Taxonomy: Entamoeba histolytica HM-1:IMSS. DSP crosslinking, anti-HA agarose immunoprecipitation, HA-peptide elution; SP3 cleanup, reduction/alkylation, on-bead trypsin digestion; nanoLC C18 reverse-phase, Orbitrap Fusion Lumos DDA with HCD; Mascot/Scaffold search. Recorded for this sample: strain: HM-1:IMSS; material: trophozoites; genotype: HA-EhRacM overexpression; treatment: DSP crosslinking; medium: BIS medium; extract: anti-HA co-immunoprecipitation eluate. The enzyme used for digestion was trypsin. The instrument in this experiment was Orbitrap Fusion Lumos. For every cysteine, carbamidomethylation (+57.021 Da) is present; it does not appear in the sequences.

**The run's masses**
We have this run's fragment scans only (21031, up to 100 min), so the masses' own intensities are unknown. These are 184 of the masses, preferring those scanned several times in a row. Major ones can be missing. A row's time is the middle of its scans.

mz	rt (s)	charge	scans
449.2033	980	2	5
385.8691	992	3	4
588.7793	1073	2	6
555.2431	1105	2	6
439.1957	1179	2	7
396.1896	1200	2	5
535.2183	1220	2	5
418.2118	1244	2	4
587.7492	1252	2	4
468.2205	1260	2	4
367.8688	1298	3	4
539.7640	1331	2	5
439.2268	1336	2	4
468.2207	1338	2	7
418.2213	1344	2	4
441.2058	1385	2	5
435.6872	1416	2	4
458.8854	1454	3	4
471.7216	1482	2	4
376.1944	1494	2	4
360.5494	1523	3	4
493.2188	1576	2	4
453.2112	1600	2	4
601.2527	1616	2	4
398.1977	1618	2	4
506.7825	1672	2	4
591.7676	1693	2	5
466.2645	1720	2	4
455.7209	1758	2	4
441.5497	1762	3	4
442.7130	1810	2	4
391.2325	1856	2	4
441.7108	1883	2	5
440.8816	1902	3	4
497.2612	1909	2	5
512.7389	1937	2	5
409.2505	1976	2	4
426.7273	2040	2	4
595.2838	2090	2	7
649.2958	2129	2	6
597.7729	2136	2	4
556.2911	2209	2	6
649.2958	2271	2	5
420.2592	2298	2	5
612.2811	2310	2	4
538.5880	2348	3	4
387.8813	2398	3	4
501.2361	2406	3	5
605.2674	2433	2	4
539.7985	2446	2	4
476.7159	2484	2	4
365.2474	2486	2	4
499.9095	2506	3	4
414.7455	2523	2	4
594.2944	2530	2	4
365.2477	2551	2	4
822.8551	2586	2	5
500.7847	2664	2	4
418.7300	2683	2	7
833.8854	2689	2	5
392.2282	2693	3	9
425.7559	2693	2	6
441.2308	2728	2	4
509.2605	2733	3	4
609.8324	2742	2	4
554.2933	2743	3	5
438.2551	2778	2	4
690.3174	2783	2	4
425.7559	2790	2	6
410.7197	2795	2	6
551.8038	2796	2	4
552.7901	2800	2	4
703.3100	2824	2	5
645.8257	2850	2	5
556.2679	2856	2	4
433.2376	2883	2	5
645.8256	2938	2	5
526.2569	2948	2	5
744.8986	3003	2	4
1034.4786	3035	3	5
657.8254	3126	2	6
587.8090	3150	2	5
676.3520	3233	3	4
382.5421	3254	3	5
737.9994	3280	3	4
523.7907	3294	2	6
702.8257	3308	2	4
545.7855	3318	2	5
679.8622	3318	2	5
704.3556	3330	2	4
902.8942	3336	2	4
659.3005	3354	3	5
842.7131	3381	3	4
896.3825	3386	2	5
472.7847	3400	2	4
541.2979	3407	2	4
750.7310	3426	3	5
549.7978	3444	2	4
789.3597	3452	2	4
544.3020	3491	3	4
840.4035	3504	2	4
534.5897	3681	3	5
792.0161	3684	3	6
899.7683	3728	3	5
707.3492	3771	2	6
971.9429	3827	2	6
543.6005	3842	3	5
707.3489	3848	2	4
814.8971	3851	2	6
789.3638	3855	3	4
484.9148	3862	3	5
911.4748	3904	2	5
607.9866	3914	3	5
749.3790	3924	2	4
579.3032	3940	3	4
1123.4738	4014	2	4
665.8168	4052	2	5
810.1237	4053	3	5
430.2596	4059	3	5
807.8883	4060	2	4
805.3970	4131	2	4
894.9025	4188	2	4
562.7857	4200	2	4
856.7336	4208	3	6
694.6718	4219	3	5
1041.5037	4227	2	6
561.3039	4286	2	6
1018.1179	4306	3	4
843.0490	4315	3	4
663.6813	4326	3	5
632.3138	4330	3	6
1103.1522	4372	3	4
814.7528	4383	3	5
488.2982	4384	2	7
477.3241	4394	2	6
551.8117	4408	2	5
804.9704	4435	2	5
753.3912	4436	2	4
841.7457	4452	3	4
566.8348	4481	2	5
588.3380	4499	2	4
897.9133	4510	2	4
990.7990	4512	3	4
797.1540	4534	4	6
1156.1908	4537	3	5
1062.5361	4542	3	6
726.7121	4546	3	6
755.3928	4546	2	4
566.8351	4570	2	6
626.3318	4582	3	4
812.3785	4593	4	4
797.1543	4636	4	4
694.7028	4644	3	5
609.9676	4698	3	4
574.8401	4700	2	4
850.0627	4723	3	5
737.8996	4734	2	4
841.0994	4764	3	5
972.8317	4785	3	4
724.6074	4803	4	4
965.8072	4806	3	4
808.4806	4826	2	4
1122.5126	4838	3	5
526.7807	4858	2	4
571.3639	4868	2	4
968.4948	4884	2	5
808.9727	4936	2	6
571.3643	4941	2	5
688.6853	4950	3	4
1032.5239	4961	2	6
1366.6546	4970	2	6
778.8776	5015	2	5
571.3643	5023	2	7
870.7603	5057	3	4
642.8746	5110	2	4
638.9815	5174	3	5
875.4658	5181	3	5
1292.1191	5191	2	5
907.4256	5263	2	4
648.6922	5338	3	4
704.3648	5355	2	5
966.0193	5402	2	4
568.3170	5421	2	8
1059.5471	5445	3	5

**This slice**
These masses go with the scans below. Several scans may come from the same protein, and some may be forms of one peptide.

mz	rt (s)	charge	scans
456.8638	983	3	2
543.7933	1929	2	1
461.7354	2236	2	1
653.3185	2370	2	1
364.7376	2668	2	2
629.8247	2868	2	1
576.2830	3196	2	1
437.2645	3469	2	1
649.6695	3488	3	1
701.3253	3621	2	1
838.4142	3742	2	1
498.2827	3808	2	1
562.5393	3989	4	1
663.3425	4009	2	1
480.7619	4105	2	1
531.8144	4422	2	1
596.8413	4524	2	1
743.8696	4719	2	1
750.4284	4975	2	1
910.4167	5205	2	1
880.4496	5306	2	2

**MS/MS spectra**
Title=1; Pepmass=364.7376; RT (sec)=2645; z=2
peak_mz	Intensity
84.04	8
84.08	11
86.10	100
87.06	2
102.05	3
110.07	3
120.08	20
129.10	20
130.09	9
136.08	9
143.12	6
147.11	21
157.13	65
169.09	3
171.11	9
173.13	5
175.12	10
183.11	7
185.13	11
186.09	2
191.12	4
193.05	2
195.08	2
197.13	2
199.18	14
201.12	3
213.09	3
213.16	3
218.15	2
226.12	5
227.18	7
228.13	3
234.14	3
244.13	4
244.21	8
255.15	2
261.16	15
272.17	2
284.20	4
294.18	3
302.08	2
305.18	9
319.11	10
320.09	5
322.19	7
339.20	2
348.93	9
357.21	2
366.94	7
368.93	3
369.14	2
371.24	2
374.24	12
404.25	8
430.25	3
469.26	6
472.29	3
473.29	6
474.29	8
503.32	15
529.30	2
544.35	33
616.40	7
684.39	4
Putative peptide: AIGILNK, 90%
From: Zn-dependent peptidase, putative (EHI_124430, C4LZH9)
Matched peaks: 147.11: y1 | 261.16: y2 | 374.24: y3 | 544.35: y5 | 185.13: b2 | 129.10: y1-H2O | 130.09: y1-NH3 | 244.13: y2-NH3 | 357.21: y3-NH3 | 157.13: a2 | 143.12: internal IG-CO | 171.11: internal IG | 199.18: internal IL-CO | 227.18: internal IL | 228.13: internal LN | 284.20: internal IGI | 84.08: imm. K-NH3 | 86.10: imm. L/I | 87.06: imm. N

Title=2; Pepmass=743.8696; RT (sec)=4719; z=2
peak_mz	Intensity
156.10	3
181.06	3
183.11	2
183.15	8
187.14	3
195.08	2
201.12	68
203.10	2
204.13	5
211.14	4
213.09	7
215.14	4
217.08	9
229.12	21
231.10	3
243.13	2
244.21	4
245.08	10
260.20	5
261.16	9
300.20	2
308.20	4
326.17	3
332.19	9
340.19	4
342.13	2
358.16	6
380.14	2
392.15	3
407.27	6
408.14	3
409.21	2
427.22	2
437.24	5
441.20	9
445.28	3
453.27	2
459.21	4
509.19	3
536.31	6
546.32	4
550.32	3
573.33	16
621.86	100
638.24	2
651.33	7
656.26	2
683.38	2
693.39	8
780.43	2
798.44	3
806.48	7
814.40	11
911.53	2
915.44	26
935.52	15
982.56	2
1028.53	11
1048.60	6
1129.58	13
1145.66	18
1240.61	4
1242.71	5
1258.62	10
Putative peptide: DIETLTYDEFLK, 99%
From: Zn-dependent peptidase, putative (EHI_124430, C4LZH9)
Matched peaks: 260.20: y2 | 407.27: y3 | 536.31: y4 | 651.33: y5 | 814.40: y6 | 915.44: y7 | 1028.53: y8 | 1129.58: y9 | 1258.62: y10 | 229.12: b2 | 358.16: b3 | 459.21: b4 | 1240.61: y10-H2O | 441.20: b4-H2O | 201.12: a2 | 380.14: internal TYD | 392.15: internal DEF | 408.14: internal YDE | 509.19: internal TYDE
Likely interfering peptide: DEPPIEIFTIAGGK, charge 2, m/z 743.89; its peaks: 204.13: y2 | 245.08: b2 | 261.16: y3 | 332.19: y4 | 342.13: b3 | 445.28: y5 | 546.32: y6 | 693.39: y7 | 806.48: y8 | 935.52: y9 | 1048.60: y10 | 1145.66: y11 | 1242.71: y12

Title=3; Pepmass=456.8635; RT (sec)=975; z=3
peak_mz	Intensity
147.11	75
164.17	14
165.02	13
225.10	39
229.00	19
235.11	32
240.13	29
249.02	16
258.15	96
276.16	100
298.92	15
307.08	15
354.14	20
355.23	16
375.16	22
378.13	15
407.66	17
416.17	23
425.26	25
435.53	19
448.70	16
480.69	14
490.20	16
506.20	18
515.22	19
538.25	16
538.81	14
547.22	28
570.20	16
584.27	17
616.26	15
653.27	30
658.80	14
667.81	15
Putative peptide: HSEM[Oxidation]SKDFDEK, 99%
From: Zn-dependent peptidase, putative (EHI_124430, C4LZH9)
Matched peaks: 147.11: y1 | 276.16: y2 | 538.25: y4 | 653.27: y5 | 616.26: y10++ | 225.10: b2 | 354.14: b3 | 416.17: b7++ | 547.22: b9++ | 258.15: y2-H2O | 570.20: b5-H2O | 480.69: b8-H2O++ | 435.53: precursor-CH4SO+++ | 378.13: internal DFD

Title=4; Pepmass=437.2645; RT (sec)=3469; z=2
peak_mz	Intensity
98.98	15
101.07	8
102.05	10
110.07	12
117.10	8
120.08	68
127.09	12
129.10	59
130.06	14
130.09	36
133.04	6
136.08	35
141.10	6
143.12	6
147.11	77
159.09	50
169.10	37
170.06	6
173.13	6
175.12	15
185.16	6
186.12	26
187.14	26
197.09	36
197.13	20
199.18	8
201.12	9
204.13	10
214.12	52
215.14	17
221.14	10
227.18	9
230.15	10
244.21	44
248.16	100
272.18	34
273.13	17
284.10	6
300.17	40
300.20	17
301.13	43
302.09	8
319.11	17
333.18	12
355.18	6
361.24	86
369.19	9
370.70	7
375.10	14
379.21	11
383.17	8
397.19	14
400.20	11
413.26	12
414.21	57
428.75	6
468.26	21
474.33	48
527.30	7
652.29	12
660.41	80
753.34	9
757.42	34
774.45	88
Putative peptide: VNWIITK, 99%
From: Zn-dependent peptidase, putative (EHI_124430, C4LZH9)
Matched peaks: 147.11: y1 | 248.16: y2 | 361.24: y3 | 474.33: y4 | 660.41: y5 | 774.45: y6 | 214.12: b2 | 400.20: b3 | 129.10: y1-H2O | 130.09: y1-NH3 | 230.15: y2-H2O | 757.42: y6-NH3 | 197.09: b2-NH3 | 383.17: b3-NH3 | 186.12: a2 | 428.75: precursor-NH3++ | 187.14: internal IT-CO | 197.13: internal IT-H2O | 199.18: internal II-CO | 215.14: internal IT | 227.18: internal II | 272.18: internal WI-CO | 273.13: internal NW-CO | 300.17: internal WI | 301.13: internal NW | 413.26: internal WII | 414.21: internal NWI | 527.30: internal NWII | 159.09: imm. W

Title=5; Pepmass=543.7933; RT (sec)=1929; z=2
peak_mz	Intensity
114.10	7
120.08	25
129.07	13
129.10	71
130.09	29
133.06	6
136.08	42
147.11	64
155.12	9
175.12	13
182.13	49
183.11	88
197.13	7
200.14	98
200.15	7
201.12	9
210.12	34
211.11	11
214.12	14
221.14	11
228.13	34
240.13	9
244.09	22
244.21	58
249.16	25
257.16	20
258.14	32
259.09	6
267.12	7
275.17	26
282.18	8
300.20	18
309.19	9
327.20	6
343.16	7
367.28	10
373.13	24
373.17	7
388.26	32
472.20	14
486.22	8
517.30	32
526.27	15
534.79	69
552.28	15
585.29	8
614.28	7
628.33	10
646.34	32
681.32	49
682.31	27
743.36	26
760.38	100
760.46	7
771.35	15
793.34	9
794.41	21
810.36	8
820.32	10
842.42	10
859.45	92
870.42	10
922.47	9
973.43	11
Putative peptide: QVVNEELQK, 99%
From: Zn-dependent peptidase, putative (EHI_124430, C4LZH9)
Matched peaks: 147.11: y1 | 275.17: y2 | 388.26: y3 | 517.30: y4 | 646.34: y5 | 760.38: y6 | 859.45: y7 | 228.13: b2 | 327.20: b3 | 129.10: y1-H2O | 130.09: y1-NH3 | 257.16: y2-H2O | 258.14: y2-NH3 | 628.33: y5-H2O | 743.36: y6-NH3 | 842.42: y7-NH3 | 210.12: b2-H2O | 211.11: b2-NH3 | 309.19: b3-H2O | 552.28: b5-H2O | 681.32: b6-H2O | 682.31: b6-NH3 | 794.41: b7-H2O | 922.47: b8-H2O | 200.14: a2 | 534.79: precursor-H2O++ | 214.12: internal VN | 244.09: internal NE | 259.09: internal EE | 343.16: internal VNE | 373.13: internal NEE | 472.20: internal VNEE | 486.22: internal NEEL

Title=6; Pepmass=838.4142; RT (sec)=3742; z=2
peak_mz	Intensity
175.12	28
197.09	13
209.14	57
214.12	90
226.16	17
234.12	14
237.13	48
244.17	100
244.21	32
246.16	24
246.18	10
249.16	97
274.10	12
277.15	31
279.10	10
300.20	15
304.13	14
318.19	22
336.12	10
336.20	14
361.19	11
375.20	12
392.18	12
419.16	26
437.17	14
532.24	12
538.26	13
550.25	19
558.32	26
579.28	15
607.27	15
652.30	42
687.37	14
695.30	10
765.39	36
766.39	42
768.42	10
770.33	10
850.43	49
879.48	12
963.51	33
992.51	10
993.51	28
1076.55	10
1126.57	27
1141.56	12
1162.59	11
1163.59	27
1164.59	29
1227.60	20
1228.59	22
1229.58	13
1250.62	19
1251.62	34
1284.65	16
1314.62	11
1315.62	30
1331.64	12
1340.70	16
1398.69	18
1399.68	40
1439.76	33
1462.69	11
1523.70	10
Putative peptide: LYDGTYIYESGGIPK, 99%
From: Zn-dependent peptidase, putative (EHI_124430, C4LZH9)
Matched peaks: 244.17: y2 | 558.32: y6 | 687.37: y7 | 850.43: y8 | 963.51: y9 | 1126.57: y10 | 1284.65: y12 | 1399.68: y13 | 277.15: b2 | 392.18: b3 | 550.25: b5 | 226.16: y2-H2O | 532.24: b5-H2O | 695.30: b6-H2O | 249.16: a2 | 274.10: internal DGT | 336.12: internal YDG | 437.17: internal YDGT

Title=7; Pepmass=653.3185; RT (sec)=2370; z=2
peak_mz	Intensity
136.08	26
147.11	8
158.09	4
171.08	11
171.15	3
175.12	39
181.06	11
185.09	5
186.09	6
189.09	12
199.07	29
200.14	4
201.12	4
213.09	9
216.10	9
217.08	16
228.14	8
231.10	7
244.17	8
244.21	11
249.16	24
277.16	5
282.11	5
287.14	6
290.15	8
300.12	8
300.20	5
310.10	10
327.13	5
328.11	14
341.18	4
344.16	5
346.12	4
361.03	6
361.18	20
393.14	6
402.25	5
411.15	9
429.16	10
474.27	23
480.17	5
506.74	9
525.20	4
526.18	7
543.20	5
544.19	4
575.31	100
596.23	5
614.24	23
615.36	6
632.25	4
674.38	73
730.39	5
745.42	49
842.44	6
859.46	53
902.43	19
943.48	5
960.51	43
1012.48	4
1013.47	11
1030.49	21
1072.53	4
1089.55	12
Putative peptide: ESETNAVTLADR, 99%
From: Zn-dependent peptidase, putative (EHI_124430, C4LZH9)
Matched peaks: 175.12: y1 | 290.15: y2 | 361.18: y3 | 474.27: y4 | 575.31: y5 | 674.38: y6 | 745.42: y7 | 859.46: y8 | 960.51: y9 | 1089.55: y10 | 217.08: b2 | 346.12: b3 | 632.25: b6 | 158.09: y1-NH3 | 344.16: y3-NH3 | 842.44: y8-NH3 | 943.48: y9-NH3 | 1072.53: y10-NH3 | 199.07: b2-H2O | 328.11: b3-H2O | 429.16: b4-H2O | 543.20: b5-H2O | 544.19: b5-NH3 | 614.24: b6-H2O | 189.09: a2 | 186.09: internal NA | 201.12: internal VT | 213.09: internal ET-H2O | 216.10: internal TN | 231.10: internal ET | 287.14: internal TNA

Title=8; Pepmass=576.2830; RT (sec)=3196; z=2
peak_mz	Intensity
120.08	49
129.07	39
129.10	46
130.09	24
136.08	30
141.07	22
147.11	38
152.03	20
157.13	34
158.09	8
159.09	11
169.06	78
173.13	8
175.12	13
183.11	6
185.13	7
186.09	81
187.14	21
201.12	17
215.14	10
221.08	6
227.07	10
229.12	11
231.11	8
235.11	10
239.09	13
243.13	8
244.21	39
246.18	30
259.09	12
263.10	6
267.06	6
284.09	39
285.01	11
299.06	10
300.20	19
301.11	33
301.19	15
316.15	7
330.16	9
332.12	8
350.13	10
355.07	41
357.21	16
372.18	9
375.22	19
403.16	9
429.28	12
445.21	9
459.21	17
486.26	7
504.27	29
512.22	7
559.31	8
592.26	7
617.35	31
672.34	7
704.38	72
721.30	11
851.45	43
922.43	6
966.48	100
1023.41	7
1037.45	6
Putative peptide: GQDFSLEEVK, 99%
From: Zn-dependent peptidase, putative (EHI_124430, C4LZH9)
Matched peaks: 147.11: y1 | 246.18: y2 | 375.22: y3 | 504.27: y4 | 617.35: y5 | 704.38: y6 | 851.45: y7 | 966.48: y8 | 186.09: b2 | 301.11: b3 | 129.10: y1-H2O | 130.09: y1-NH3 | 357.21: y3-H2O | 486.26: y4-H2O | 169.06: b2-NH3 | 284.09: b3-NH3 | 158.09: a2 | 173.13: internal SL-CO | 183.11: internal SL-H2O | 201.12: internal SL | 215.14: internal LE-CO | 229.12: internal EV | 235.11: internal FS | 243.13: internal LE | 259.09: internal EE | 263.10: internal DF | 330.16: internal SLE | 332.12: internal DFS-H2O | 350.13: internal DFS | 372.18: internal LEE | 459.21: internal SLEE | 120.08: imm. F

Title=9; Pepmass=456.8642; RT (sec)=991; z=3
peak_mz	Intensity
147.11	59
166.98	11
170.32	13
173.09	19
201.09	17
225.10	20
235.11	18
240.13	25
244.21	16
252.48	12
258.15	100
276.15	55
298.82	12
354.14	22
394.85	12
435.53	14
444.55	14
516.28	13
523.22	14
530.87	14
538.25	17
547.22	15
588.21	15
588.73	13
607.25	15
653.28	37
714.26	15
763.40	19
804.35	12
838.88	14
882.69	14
The same precursor as scan 3 and at about the same time. Shared peaks include that scan's b2, b3, b9++, y1, y2, y4 and y5.
Putative peptide: HSEM[Oxidation]SKDFDEK, 99%
From: Zn-dependent peptidase, putative (EHI_124430, C4LZH9)
Matched peaks: 147.11: y1 | 276.15: y2 | 538.25: y4 | 653.28: y5 | 225.10: b2 | 354.14: b3 | 588.21: b5 | 547.22: b9++ | 258.15: y2-H2O | 607.25: y10-H2O++ | 435.53: precursor-CH4SO+++

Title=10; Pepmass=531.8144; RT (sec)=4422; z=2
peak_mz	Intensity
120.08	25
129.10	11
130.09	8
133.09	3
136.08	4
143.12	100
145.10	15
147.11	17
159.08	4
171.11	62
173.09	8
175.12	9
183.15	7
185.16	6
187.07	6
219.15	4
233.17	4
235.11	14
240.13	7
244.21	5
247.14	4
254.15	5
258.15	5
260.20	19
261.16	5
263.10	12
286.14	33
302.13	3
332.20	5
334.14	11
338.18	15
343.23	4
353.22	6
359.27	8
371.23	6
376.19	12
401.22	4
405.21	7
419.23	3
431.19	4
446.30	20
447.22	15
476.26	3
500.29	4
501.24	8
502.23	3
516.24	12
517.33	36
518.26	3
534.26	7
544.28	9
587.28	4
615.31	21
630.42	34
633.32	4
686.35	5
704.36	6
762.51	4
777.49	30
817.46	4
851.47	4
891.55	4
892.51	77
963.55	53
Putative peptide: VADFLASVIK, 99%
From: Zn-dependent peptidase, putative (EHI_124430, C4LZH9)
Matched peaks: 147.11: y1 | 260.20: y2 | 359.27: y3 | 446.30: y4 | 517.33: y5 | 630.42: y6 | 777.49: y7 | 892.51: y8 | 963.55: y9 | 171.11: b2 | 286.14: b3 | 704.36: b7 | 129.10: y1-H2O | 130.09: y1-NH3 | 686.35: b7-H2O | 143.12: a2 | 258.15: a3 | 159.08: internal AS | 187.07: internal AD | 233.17: internal FL-CO | 235.11: internal DF-CO | 261.16: internal FL | 263.10: internal DF | 332.20: internal FLA | 334.14: internal ADF | 371.23: internal LASV | 376.19: internal DFL | 419.23: internal FLAS | 447.22: internal ADFL | 120.08: imm. F

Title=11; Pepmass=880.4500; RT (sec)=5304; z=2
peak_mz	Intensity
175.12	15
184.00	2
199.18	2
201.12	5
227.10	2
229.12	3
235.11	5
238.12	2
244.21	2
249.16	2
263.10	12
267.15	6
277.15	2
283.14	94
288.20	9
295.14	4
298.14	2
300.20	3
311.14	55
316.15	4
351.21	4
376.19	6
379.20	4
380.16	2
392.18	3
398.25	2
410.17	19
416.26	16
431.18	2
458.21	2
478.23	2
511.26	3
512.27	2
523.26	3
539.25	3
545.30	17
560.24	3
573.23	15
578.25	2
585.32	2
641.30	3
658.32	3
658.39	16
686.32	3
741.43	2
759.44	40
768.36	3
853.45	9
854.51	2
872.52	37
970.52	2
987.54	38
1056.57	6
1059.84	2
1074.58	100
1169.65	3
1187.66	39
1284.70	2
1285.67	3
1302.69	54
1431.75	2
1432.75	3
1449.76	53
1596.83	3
Putative peptide: YFFDLSDLTLEQLR, 99%
From: Zn-dependent peptidase, putative (EHI_124430, C4LZH9)
Matched peaks: 175.12: y1 | 288.20: y2 | 416.26: y3 | 545.30: y4 | 658.39: y5 | 759.44: y6 | 872.52: y7 | 987.54: y8 | 1074.58: y9 | 1187.66: y10 | 1302.69: y11 | 1449.76: y12 | 1596.83: y13 | 311.14: b2 | 458.21: b3 | 573.23: b4 | 686.32: b5 | 398.25: y3-H2O | 741.43: y6-H2O | 854.51: y7-H2O | 970.52: y8-NH3 | 1056.57: y9-H2O | 1169.65: y10-H2O | 585.32: y10-H2O++ | 1285.67: y11-NH3 | 1431.75: y12-H2O | 283.14: a2 | 658.32: a5 | 201.12: internal LS | 229.12: internal DL | 235.11: internal FD-CO | 263.10: internal FD | 267.15: internal FF-CO | 295.14: internal FF | 298.14: internal DLS-H2O | 316.15: internal DLS | 376.19: internal FDL | 410.17: internal FFD | 431.18: internal DLSD | 523.26: internal FFDL | 1432.75: y12-H2O isotope

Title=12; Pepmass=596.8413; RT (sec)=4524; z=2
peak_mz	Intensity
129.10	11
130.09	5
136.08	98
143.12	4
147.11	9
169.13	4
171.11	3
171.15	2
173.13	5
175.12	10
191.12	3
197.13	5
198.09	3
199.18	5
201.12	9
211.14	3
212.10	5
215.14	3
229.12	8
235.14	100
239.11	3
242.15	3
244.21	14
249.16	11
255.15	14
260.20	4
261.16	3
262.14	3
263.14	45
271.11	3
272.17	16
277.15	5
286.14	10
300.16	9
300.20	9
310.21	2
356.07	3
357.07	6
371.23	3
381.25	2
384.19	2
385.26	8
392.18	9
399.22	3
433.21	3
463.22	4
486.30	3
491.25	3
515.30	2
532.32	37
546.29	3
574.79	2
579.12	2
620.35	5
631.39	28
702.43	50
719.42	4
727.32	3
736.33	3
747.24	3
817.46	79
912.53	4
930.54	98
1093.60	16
Putative peptide: VYLDAVFLPR, 99%
From: Zn-dependent peptidase, putative (EHI_124430, C4LZH9)
Matched peaks: 175.12: y1 | 272.17: y2 | 385.26: y3 | 532.32: y4 | 631.39: y5 | 702.43: y6 | 817.46: y7 | 930.54: y8 | 1093.60: y9 | 263.14: b2 | 491.25: b4 | 255.15: y2-NH3 | 515.30: y4-NH3 | 912.53: y8-H2O | 235.14: a2 | 143.12: internal AV-CO | 171.11: internal AV | 201.12: internal LD-CO | 211.14: internal LP | 229.12: internal LD | 249.16: internal YL-CO | 261.16: internal FL | 277.15: internal YL | 286.14: internal DAV | 300.16: internal LDA | 392.18: internal YLD | 399.22: internal LDAV | 433.21: internal DAVF | 463.22: internal YLDA | 136.08: imm. Y

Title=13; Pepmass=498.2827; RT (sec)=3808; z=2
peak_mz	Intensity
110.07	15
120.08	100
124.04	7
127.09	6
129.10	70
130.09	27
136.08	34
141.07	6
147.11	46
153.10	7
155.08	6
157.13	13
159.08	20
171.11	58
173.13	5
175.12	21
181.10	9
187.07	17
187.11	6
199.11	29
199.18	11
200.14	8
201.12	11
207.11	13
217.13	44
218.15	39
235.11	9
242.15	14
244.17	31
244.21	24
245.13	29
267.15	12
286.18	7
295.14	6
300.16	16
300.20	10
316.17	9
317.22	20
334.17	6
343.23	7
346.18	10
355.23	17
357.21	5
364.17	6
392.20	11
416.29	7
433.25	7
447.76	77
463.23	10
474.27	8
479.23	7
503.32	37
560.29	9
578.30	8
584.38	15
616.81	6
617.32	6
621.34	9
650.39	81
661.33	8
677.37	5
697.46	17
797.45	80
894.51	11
Putative peptide: TPFFSVVAK, 99%
From: Zn-dependent peptidase, putative (EHI_124430, C4LZH9)
Matched peaks: 147.11: y1 | 218.15: y2 | 317.22: y3 | 416.29: y4 | 503.32: y5 | 650.39: y6 | 797.45: y7 | 894.51: y8 | 447.76: y8++ | 199.11: b2 | 346.18: b3 | 129.10: y1-H2O | 130.09: y1-NH3 | 200.14: y2-H2O | 201.12: y2-NH3 | 181.10: b2-H2O | 661.33: b6-H2O | 171.11: a2 | 187.11: internal SV | 207.11: internal FS-CO | 217.13: internal PF-CO | 235.11: internal FS | 245.13: internal PF | 267.15: internal FF-CO | 286.18: internal SVV | 295.14: internal FF | 316.17: internal FSV-H2O | 334.17: internal FSV | 357.21: internal SVVA | 392.20: internal PFF | 433.25: internal FSVV | 479.23: internal PFFS | 578.30: internal PFFSV | 677.37: internal PFFSVV | 120.08: imm. F

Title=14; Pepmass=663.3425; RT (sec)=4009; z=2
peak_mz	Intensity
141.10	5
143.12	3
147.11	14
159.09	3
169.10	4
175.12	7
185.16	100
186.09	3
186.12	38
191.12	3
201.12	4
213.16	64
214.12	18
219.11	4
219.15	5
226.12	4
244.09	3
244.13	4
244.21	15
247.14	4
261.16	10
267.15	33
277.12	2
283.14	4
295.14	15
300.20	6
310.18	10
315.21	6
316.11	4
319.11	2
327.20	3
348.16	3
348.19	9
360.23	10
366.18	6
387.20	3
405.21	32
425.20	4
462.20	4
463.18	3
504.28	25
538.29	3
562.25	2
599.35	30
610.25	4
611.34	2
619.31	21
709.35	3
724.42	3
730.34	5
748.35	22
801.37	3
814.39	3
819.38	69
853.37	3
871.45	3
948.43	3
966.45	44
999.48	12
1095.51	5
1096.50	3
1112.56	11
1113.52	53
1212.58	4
Putative peptide: NVIGQFEIDYK, 90%
From: Zn-dependent peptidase, putative (EHI_124430, C4LZH9)
Matched peaks: 147.11: y1 | 310.18: y2 | 425.20: y3 | 538.29: y4 | 814.39: y6 | 999.48: y8 | 1112.56: y9 | 214.12: b2 | 327.20: b3 | 186.12: a2

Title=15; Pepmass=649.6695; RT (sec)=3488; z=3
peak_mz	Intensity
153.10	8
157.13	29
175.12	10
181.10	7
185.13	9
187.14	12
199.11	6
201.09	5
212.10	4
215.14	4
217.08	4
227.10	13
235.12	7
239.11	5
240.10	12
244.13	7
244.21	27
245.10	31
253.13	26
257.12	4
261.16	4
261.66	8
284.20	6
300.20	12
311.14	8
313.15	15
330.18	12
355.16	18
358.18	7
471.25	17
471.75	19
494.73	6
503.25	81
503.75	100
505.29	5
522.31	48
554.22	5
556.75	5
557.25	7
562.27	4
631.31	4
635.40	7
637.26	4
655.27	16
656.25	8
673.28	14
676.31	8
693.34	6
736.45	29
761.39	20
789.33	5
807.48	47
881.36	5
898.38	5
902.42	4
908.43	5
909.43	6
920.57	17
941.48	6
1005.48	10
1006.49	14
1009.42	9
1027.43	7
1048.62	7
Putative peptide: QQAEDTPEQIATIPHLR, 99%
From: Zn-dependent peptidase, putative (EHI_124430, C4LZH9)
Matched peaks: 175.12: y1 | 522.31: y4 | 261.66: y4++ | 635.40: y5 | 736.45: y6 | 807.48: y7 | 920.57: y8 | 1048.62: y9 | 257.12: b2 | 673.28: b6 | 1027.43: b9 | 505.29: y4-NH3 | 239.11: b2-H2O | 240.10: b2-NH3 | 311.14: b3-NH3 | 554.22: b5-H2O | 655.27: b6-H2O | 656.25: b6-NH3 | 881.36: b8-H2O | 1009.42: b9-H2O | 355.16: internal PEQ

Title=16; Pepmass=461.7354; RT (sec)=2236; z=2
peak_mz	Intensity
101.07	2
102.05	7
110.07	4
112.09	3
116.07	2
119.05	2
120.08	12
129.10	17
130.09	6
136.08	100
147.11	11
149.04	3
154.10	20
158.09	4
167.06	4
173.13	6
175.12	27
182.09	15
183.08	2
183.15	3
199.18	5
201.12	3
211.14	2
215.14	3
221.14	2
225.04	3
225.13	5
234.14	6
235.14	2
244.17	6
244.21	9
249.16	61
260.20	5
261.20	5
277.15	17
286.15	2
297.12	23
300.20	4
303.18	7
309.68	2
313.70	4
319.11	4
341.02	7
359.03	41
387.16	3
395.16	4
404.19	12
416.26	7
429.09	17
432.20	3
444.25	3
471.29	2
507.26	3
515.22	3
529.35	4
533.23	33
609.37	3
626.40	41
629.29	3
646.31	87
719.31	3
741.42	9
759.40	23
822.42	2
Putative peptide: YLIENDR, 99%
From: Zn-dependent peptidase, putative (EHI_124430, C4LZH9)
Matched peaks: 175.12: y1 | 404.19: y3 | 533.23: y4 | 646.31: y5 | 759.40: y6 | 277.15: b2 | 158.09: y1-NH3 | 387.16: y3-NH3 | 515.22: y4-H2O | 629.29: y5-NH3 | 249.16: a2 | 102.05: imm. E | 112.09: imm. R-NH3 | 136.08: imm. Y

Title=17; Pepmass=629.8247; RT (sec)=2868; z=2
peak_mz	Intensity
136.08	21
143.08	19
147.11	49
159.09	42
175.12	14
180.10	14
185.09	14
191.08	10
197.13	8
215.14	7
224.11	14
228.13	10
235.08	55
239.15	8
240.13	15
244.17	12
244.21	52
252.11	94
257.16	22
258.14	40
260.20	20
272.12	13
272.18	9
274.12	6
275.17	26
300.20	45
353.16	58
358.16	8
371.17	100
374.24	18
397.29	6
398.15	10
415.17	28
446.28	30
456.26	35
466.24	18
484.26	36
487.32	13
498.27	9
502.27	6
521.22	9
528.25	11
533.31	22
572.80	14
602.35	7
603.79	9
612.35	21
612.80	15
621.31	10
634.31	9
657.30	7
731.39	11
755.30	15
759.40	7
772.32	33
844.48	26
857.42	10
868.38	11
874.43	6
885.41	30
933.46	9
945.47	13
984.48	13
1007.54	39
Putative peptide: NHYLEDIVQK, 99%
From: Zn-dependent peptidase, putative (EHI_124430, C4LZH9)
Matched peaks: 147.11: y1 | 275.17: y2 | 374.24: y3 | 487.32: y4 | 602.35: y5 | 731.39: y6 | 844.48: y7 | 1007.54: y8 | 572.80: y9++ | 252.11: b2 | 415.17: b3 | 528.25: b4 | 657.30: b5 | 772.32: b6 | 885.41: b7 | 984.48: b8 | 257.16: y2-H2O | 258.14: y2-NH3 | 235.08: b2-NH3 | 398.15: b3-NH3 | 755.30: b6-NH3 | 868.38: b7-NH3 | 224.11: a2 | 857.42: a7 | 621.31: precursor-NH3++ | 228.13: internal VQ | 358.16: internal LED | 521.22: internal YLED | 136.08: imm. Y

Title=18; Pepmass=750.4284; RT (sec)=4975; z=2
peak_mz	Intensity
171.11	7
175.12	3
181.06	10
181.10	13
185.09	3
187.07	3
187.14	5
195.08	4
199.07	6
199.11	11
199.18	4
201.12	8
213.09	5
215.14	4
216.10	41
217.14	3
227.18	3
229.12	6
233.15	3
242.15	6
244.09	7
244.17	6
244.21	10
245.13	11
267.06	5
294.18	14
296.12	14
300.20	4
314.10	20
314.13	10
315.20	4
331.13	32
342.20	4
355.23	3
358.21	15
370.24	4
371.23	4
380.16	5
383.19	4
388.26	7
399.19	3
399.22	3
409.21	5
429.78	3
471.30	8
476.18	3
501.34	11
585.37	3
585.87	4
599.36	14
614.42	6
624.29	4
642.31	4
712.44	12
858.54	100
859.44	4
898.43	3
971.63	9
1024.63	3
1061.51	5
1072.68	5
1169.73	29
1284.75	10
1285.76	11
Putative peptide: SQDPTIPFILQLK, 99%
From: Uncharacterized protein (EHI_087610, C4LX26)
Matched peaks: 388.26: y3 | 501.34: y4 | 614.42: y5 | 858.54: y7 | 429.78: y7++ | 971.63: y8 | 1072.68: y9 | 1169.73: y10 | 585.37: y10++ | 1284.75: y11 | 216.10: b2 | 331.13: b3 | 642.31: b6 | 370.24: y3-H2O | 371.23: y3-NH3 | 199.07: b2-NH3 | 314.10: b3-NH3 | 624.29: b6-H2O | 171.11: internal PT-CO | 181.10: internal PT-H2O | 185.09: internal DP-CO | 187.14: internal TI-CO | 199.11: internal PT | 199.18: internal IL-CO | 213.09: internal DP | 215.14: internal TI | 217.14: internal PF-CO | 227.18: internal IL | 242.15: internal LQ | 244.09: internal QD | 245.13: internal PF | 296.12: internal DPT-H2O | 314.13: internal DPT | 355.23: internal ILQ | 358.21: internal IPF | 471.30: internal IPFI | 599.36: internal PFILQ | 712.44: internal PFILQL | 585.87: y10++ isotope | 1285.76: y11 isotope

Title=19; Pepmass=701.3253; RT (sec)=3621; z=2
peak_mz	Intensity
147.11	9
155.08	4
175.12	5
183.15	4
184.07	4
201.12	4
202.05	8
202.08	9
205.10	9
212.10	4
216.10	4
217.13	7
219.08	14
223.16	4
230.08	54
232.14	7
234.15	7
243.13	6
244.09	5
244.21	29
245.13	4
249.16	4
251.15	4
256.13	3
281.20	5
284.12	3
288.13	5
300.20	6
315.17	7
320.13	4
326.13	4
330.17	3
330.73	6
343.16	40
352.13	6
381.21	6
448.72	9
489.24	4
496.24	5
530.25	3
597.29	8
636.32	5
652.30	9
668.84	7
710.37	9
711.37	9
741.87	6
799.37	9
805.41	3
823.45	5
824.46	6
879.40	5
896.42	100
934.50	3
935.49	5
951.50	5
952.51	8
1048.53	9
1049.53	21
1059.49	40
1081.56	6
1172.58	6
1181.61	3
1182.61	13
Putative peptide: NDIYPFYQEGR, 99%
From: Zn-dependent peptidase, putative (EHI_124430, C4LZH9)
Matched peaks: 175.12: y1 | 232.14: y2 | 489.24: y4 | 652.30: y5 | 799.37: y6 | 896.42: y7 | 448.72: y7++ | 1059.49: y8 | 530.25: y8++ | 1172.58: y9 | 230.08: b2 | 343.16: b3 | 879.40: y7-NH3 | 326.13: b3-NH3 | 202.08: a2 | 315.17: a3 | 217.13: internal PF-CO | 245.13: internal PF
Likely interfering peptide: AM[Oxidation]TEQILTDFSK, charge 2, m/z 700.34; its peaks: 147.11: y1 | 219.08: b2 | 234.15: y2 | 320.13: b3 | 381.21: y3 | 496.24: y4 | 597.29: y5 | 710.37: y6 | 823.45: y7 | 1181.61: y10

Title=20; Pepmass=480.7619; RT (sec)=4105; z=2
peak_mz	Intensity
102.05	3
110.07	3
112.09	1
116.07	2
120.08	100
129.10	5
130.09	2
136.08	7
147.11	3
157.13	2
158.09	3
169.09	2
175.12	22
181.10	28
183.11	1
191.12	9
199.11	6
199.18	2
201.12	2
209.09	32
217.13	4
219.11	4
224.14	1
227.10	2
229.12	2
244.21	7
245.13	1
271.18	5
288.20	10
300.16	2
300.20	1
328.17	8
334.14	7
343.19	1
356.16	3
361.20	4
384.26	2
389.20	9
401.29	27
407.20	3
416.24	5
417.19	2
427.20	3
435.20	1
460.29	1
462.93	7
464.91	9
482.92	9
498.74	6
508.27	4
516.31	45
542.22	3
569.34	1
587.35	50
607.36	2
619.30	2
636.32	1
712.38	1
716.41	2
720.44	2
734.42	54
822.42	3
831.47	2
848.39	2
Putative peptide: EPFADLLR, 99%
From: Zn-dependent peptidase, putative (EHI_124430, C4LZH9)
Matched peaks: 175.12: y1 | 288.20: y2 | 401.29: y3 | 516.31: y4 | 587.35: y5 | 734.42: y6 | 831.47: y7 | 416.24: y7++ | 227.10: b2 | 158.09: y1-NH3 | 271.18: y2-NH3 | 384.26: y3-NH3 | 569.34: y5-H2O | 716.41: y6-H2O | 209.09: b2-H2O | 356.16: b3-H2O | 427.20: b4-H2O | 542.22: b5-H2O | 102.05: a1 | 199.11: a2 | 191.12: internal FA-CO | 201.12: internal DL-CO | 217.13: internal PF-CO | 219.11: internal FA | 229.12: internal DL | 245.13: internal PF | 300.16: internal ADL | 334.14: internal FAD | 112.09: imm. R-NH3 | 120.08: imm. F

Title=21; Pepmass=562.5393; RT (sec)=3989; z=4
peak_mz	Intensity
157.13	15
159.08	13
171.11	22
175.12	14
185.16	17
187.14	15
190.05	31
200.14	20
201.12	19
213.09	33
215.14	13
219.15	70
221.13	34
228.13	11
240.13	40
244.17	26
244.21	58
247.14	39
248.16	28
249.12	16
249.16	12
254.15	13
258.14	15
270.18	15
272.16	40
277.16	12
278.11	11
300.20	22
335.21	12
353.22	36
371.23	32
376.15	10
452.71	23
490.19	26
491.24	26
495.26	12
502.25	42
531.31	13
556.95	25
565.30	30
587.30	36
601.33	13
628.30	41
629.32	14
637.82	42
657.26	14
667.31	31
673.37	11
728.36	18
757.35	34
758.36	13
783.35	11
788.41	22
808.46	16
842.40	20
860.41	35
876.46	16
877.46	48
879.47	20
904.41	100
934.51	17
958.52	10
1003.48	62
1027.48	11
Putative peptide: EKLPDYNITGIVFEHNETK, 99%
From: Zn-dependent peptidase, putative (EHI_124430, C4LZH9)
Matched peaks: 248.16: y2 | 491.24: y4 | 628.30: y5 | 757.35: y6 | 904.41: y7 | 452.71: y7++ | 1003.48: y8 | 502.25: y8++ | 587.30: y10++ | 637.82: y11++ | 258.14: b2 | 371.23: b3 | 860.41: b7 | 240.13: b2-H2O | 353.22: b3-H2O | 565.30: b5-H2O | 728.36: b6-H2O | 842.40: b7-H2O | 159.08: internal TG | 171.11: internal GI | 187.14: internal IT-CO | 200.14: internal NI-CO | 213.09: internal PD | 215.14: internal IT | 219.15: internal VF-CO | 228.13: internal NI | 247.14: internal VF | 254.15: internal ITG-H2O | 270.18: internal GIV | 272.16: internal ITG | 278.11: internal YN | 376.15: internal PDY | 490.19: internal PDYN

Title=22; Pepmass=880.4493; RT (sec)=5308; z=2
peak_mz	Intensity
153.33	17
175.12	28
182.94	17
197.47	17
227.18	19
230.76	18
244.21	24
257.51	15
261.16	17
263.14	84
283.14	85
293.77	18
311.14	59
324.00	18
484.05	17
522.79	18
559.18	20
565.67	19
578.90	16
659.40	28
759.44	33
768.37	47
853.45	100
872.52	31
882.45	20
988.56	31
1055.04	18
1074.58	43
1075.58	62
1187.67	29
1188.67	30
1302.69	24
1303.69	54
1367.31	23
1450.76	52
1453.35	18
Same precursor as scan 11 and at about the same time. Recurring here: scan 11's b2, y1, y6, y7, y9, y10 and y11.
Putative peptide: YFFDLSDLTLEQLR, 99%
From: Zn-dependent peptidase, putative (EHI_124430, C4LZH9)
Matched peaks: 175.12: y1 | 759.44: y6 | 872.52: y7 | 1074.58: y9 | 1187.67: y10 | 1302.69: y11 | 311.14: b2 | 283.14: a2 | 1188.67: y10 isotope

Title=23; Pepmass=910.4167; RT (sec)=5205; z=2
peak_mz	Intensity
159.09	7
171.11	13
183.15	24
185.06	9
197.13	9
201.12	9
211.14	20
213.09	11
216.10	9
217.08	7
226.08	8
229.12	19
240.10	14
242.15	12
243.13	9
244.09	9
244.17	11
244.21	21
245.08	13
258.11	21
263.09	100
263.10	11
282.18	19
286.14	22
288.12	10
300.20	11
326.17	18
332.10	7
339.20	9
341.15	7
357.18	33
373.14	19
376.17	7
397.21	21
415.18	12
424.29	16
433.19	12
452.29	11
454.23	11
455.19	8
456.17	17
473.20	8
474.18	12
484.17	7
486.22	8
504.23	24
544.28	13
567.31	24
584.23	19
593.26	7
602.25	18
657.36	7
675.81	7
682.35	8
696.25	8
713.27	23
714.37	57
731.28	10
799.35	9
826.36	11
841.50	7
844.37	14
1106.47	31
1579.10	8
Putative peptide: EQTNEELFDPLAGLDE, 99%
From: Uncharacterized protein (EHI_087610, C4LX26)
Matched peaks: 263.09: y2 | 376.17: y3 | 433.19: y4 | 504.23: y5 | 714.37: y7 | 258.11: b2 | 473.20: b4 | 731.28: b6 | 844.37: b7 | 1106.47: b9 | 245.08: y2-H2O | 415.18: y4-H2O | 486.22: y5-H2O | 240.10: b2-H2O | 341.15: b3-H2O | 455.19: b4-H2O | 456.17: b4-NH3 | 584.23: b5-H2O | 713.27: b6-H2O | 826.36: b7-H2O | 171.11: internal GL | 183.15: internal PL-CO | 201.12: internal LD-CO | 211.14: internal PL | 213.09: internal DP | 216.10: internal TN | 226.08: internal NE-H2O | 229.12: internal LD | 242.15: internal LAG | 243.13: internal EL | 244.09: internal NE | 263.10: internal FD | 282.18: internal PLA | 286.14: internal GLD | 326.17: internal DPL | 339.20: internal PLAG | 357.18: internal AGLD | 373.14: internal NEE | 397.21: internal DPLA | 452.29: internal PLAGL | 474.18: internal TNEE | 567.31: internal PLAGLD

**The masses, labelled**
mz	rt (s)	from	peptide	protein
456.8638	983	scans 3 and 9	HSEM[Oxidation]SKDFDEK	Zn-dependent peptidase, putative (C4LZH9)
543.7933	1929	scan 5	QVVNEELQK	Zn-dependent peptidase, putative (C4LZH9)
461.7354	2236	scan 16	YLIENDR	Zn-dependent peptidase, putative (C4LZH9)
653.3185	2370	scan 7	ESETNAVTLADR	Zn-dependent peptidase, putative (C4LZH9)
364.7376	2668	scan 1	AIGILNK	Zn-dependent peptidase, putative (C4LZH9)
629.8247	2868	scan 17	NHYLEDIVQK	Zn-dependent peptidase, putative (C4LZH9)
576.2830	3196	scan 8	GQDFSLEEVK	Zn-dependent peptidase, putative (C4LZH9)
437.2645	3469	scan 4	VNWIITK	Zn-dependent peptidase, putative (C4LZH9)
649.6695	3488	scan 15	QQAEDTPEQIATIPHLR	Zn-dependent peptidase, putative (C4LZH9)
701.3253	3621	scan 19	NDIYPFYQEGR	Zn-dependent peptidase, putative (C4LZH9)
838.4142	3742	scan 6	LYDGTYIYESGGIPK	Zn-dependent peptidase, putative (C4LZH9)
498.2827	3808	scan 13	TPFFSVVAK	Zn-dependent peptidase, putative (C4LZH9)
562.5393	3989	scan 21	EKLPDYNITGIVFEHNETK	Zn-dependent peptidase, putative (C4LZH9)
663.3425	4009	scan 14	NVIGQFEIDYK	Zn-dependent peptidase, putative (C4LZH9)
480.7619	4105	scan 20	EPFADLLR	Zn-dependent peptidase, putative (C4LZH9)
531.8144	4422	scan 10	VADFLASVIK	Zn-dependent peptidase, putative (C4LZH9)
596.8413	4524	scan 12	VYLDAVFLPR	Zn-dependent peptidase, putative (C4LZH9)
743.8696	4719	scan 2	DIETLTYDEFLK	Zn-dependent peptidase, putative (C4LZH9)
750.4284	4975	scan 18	SQDPTIPFILQLK	Uncharacterized protein (C4LX26)
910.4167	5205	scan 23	EQTNEELFDPLAGLDE	Uncharacterized protein (C4LX26)
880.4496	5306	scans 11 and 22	YFFDLSDLTLEQLR	Zn-dependent peptidase, putative (C4LZH9)

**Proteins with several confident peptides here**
- Scans 1, 2, 3, 4, 5, 6, 7, 8, 9, 10, 11, 12, 13, 14, 15, 16, 17, 19, 20, 21 and 22: 19 peptides of Zn-dependent peptidase, putative (EHI_124430, C4LZH9). These scans cover residues 10-28, 76-83, 117-126, 129-139, 161-172, 178-204, 322-341, 353-361, 372-378, 418-424, 431-447, 471-481, 497-513, 521-530 and 550-573 of its 969 residues.
- Scans 18 and 23: 2 peptides of Uncharacterized protein (EHI_087610, C4LX26). These scans cover residues 97-109 and 149-164 of its 164 residues.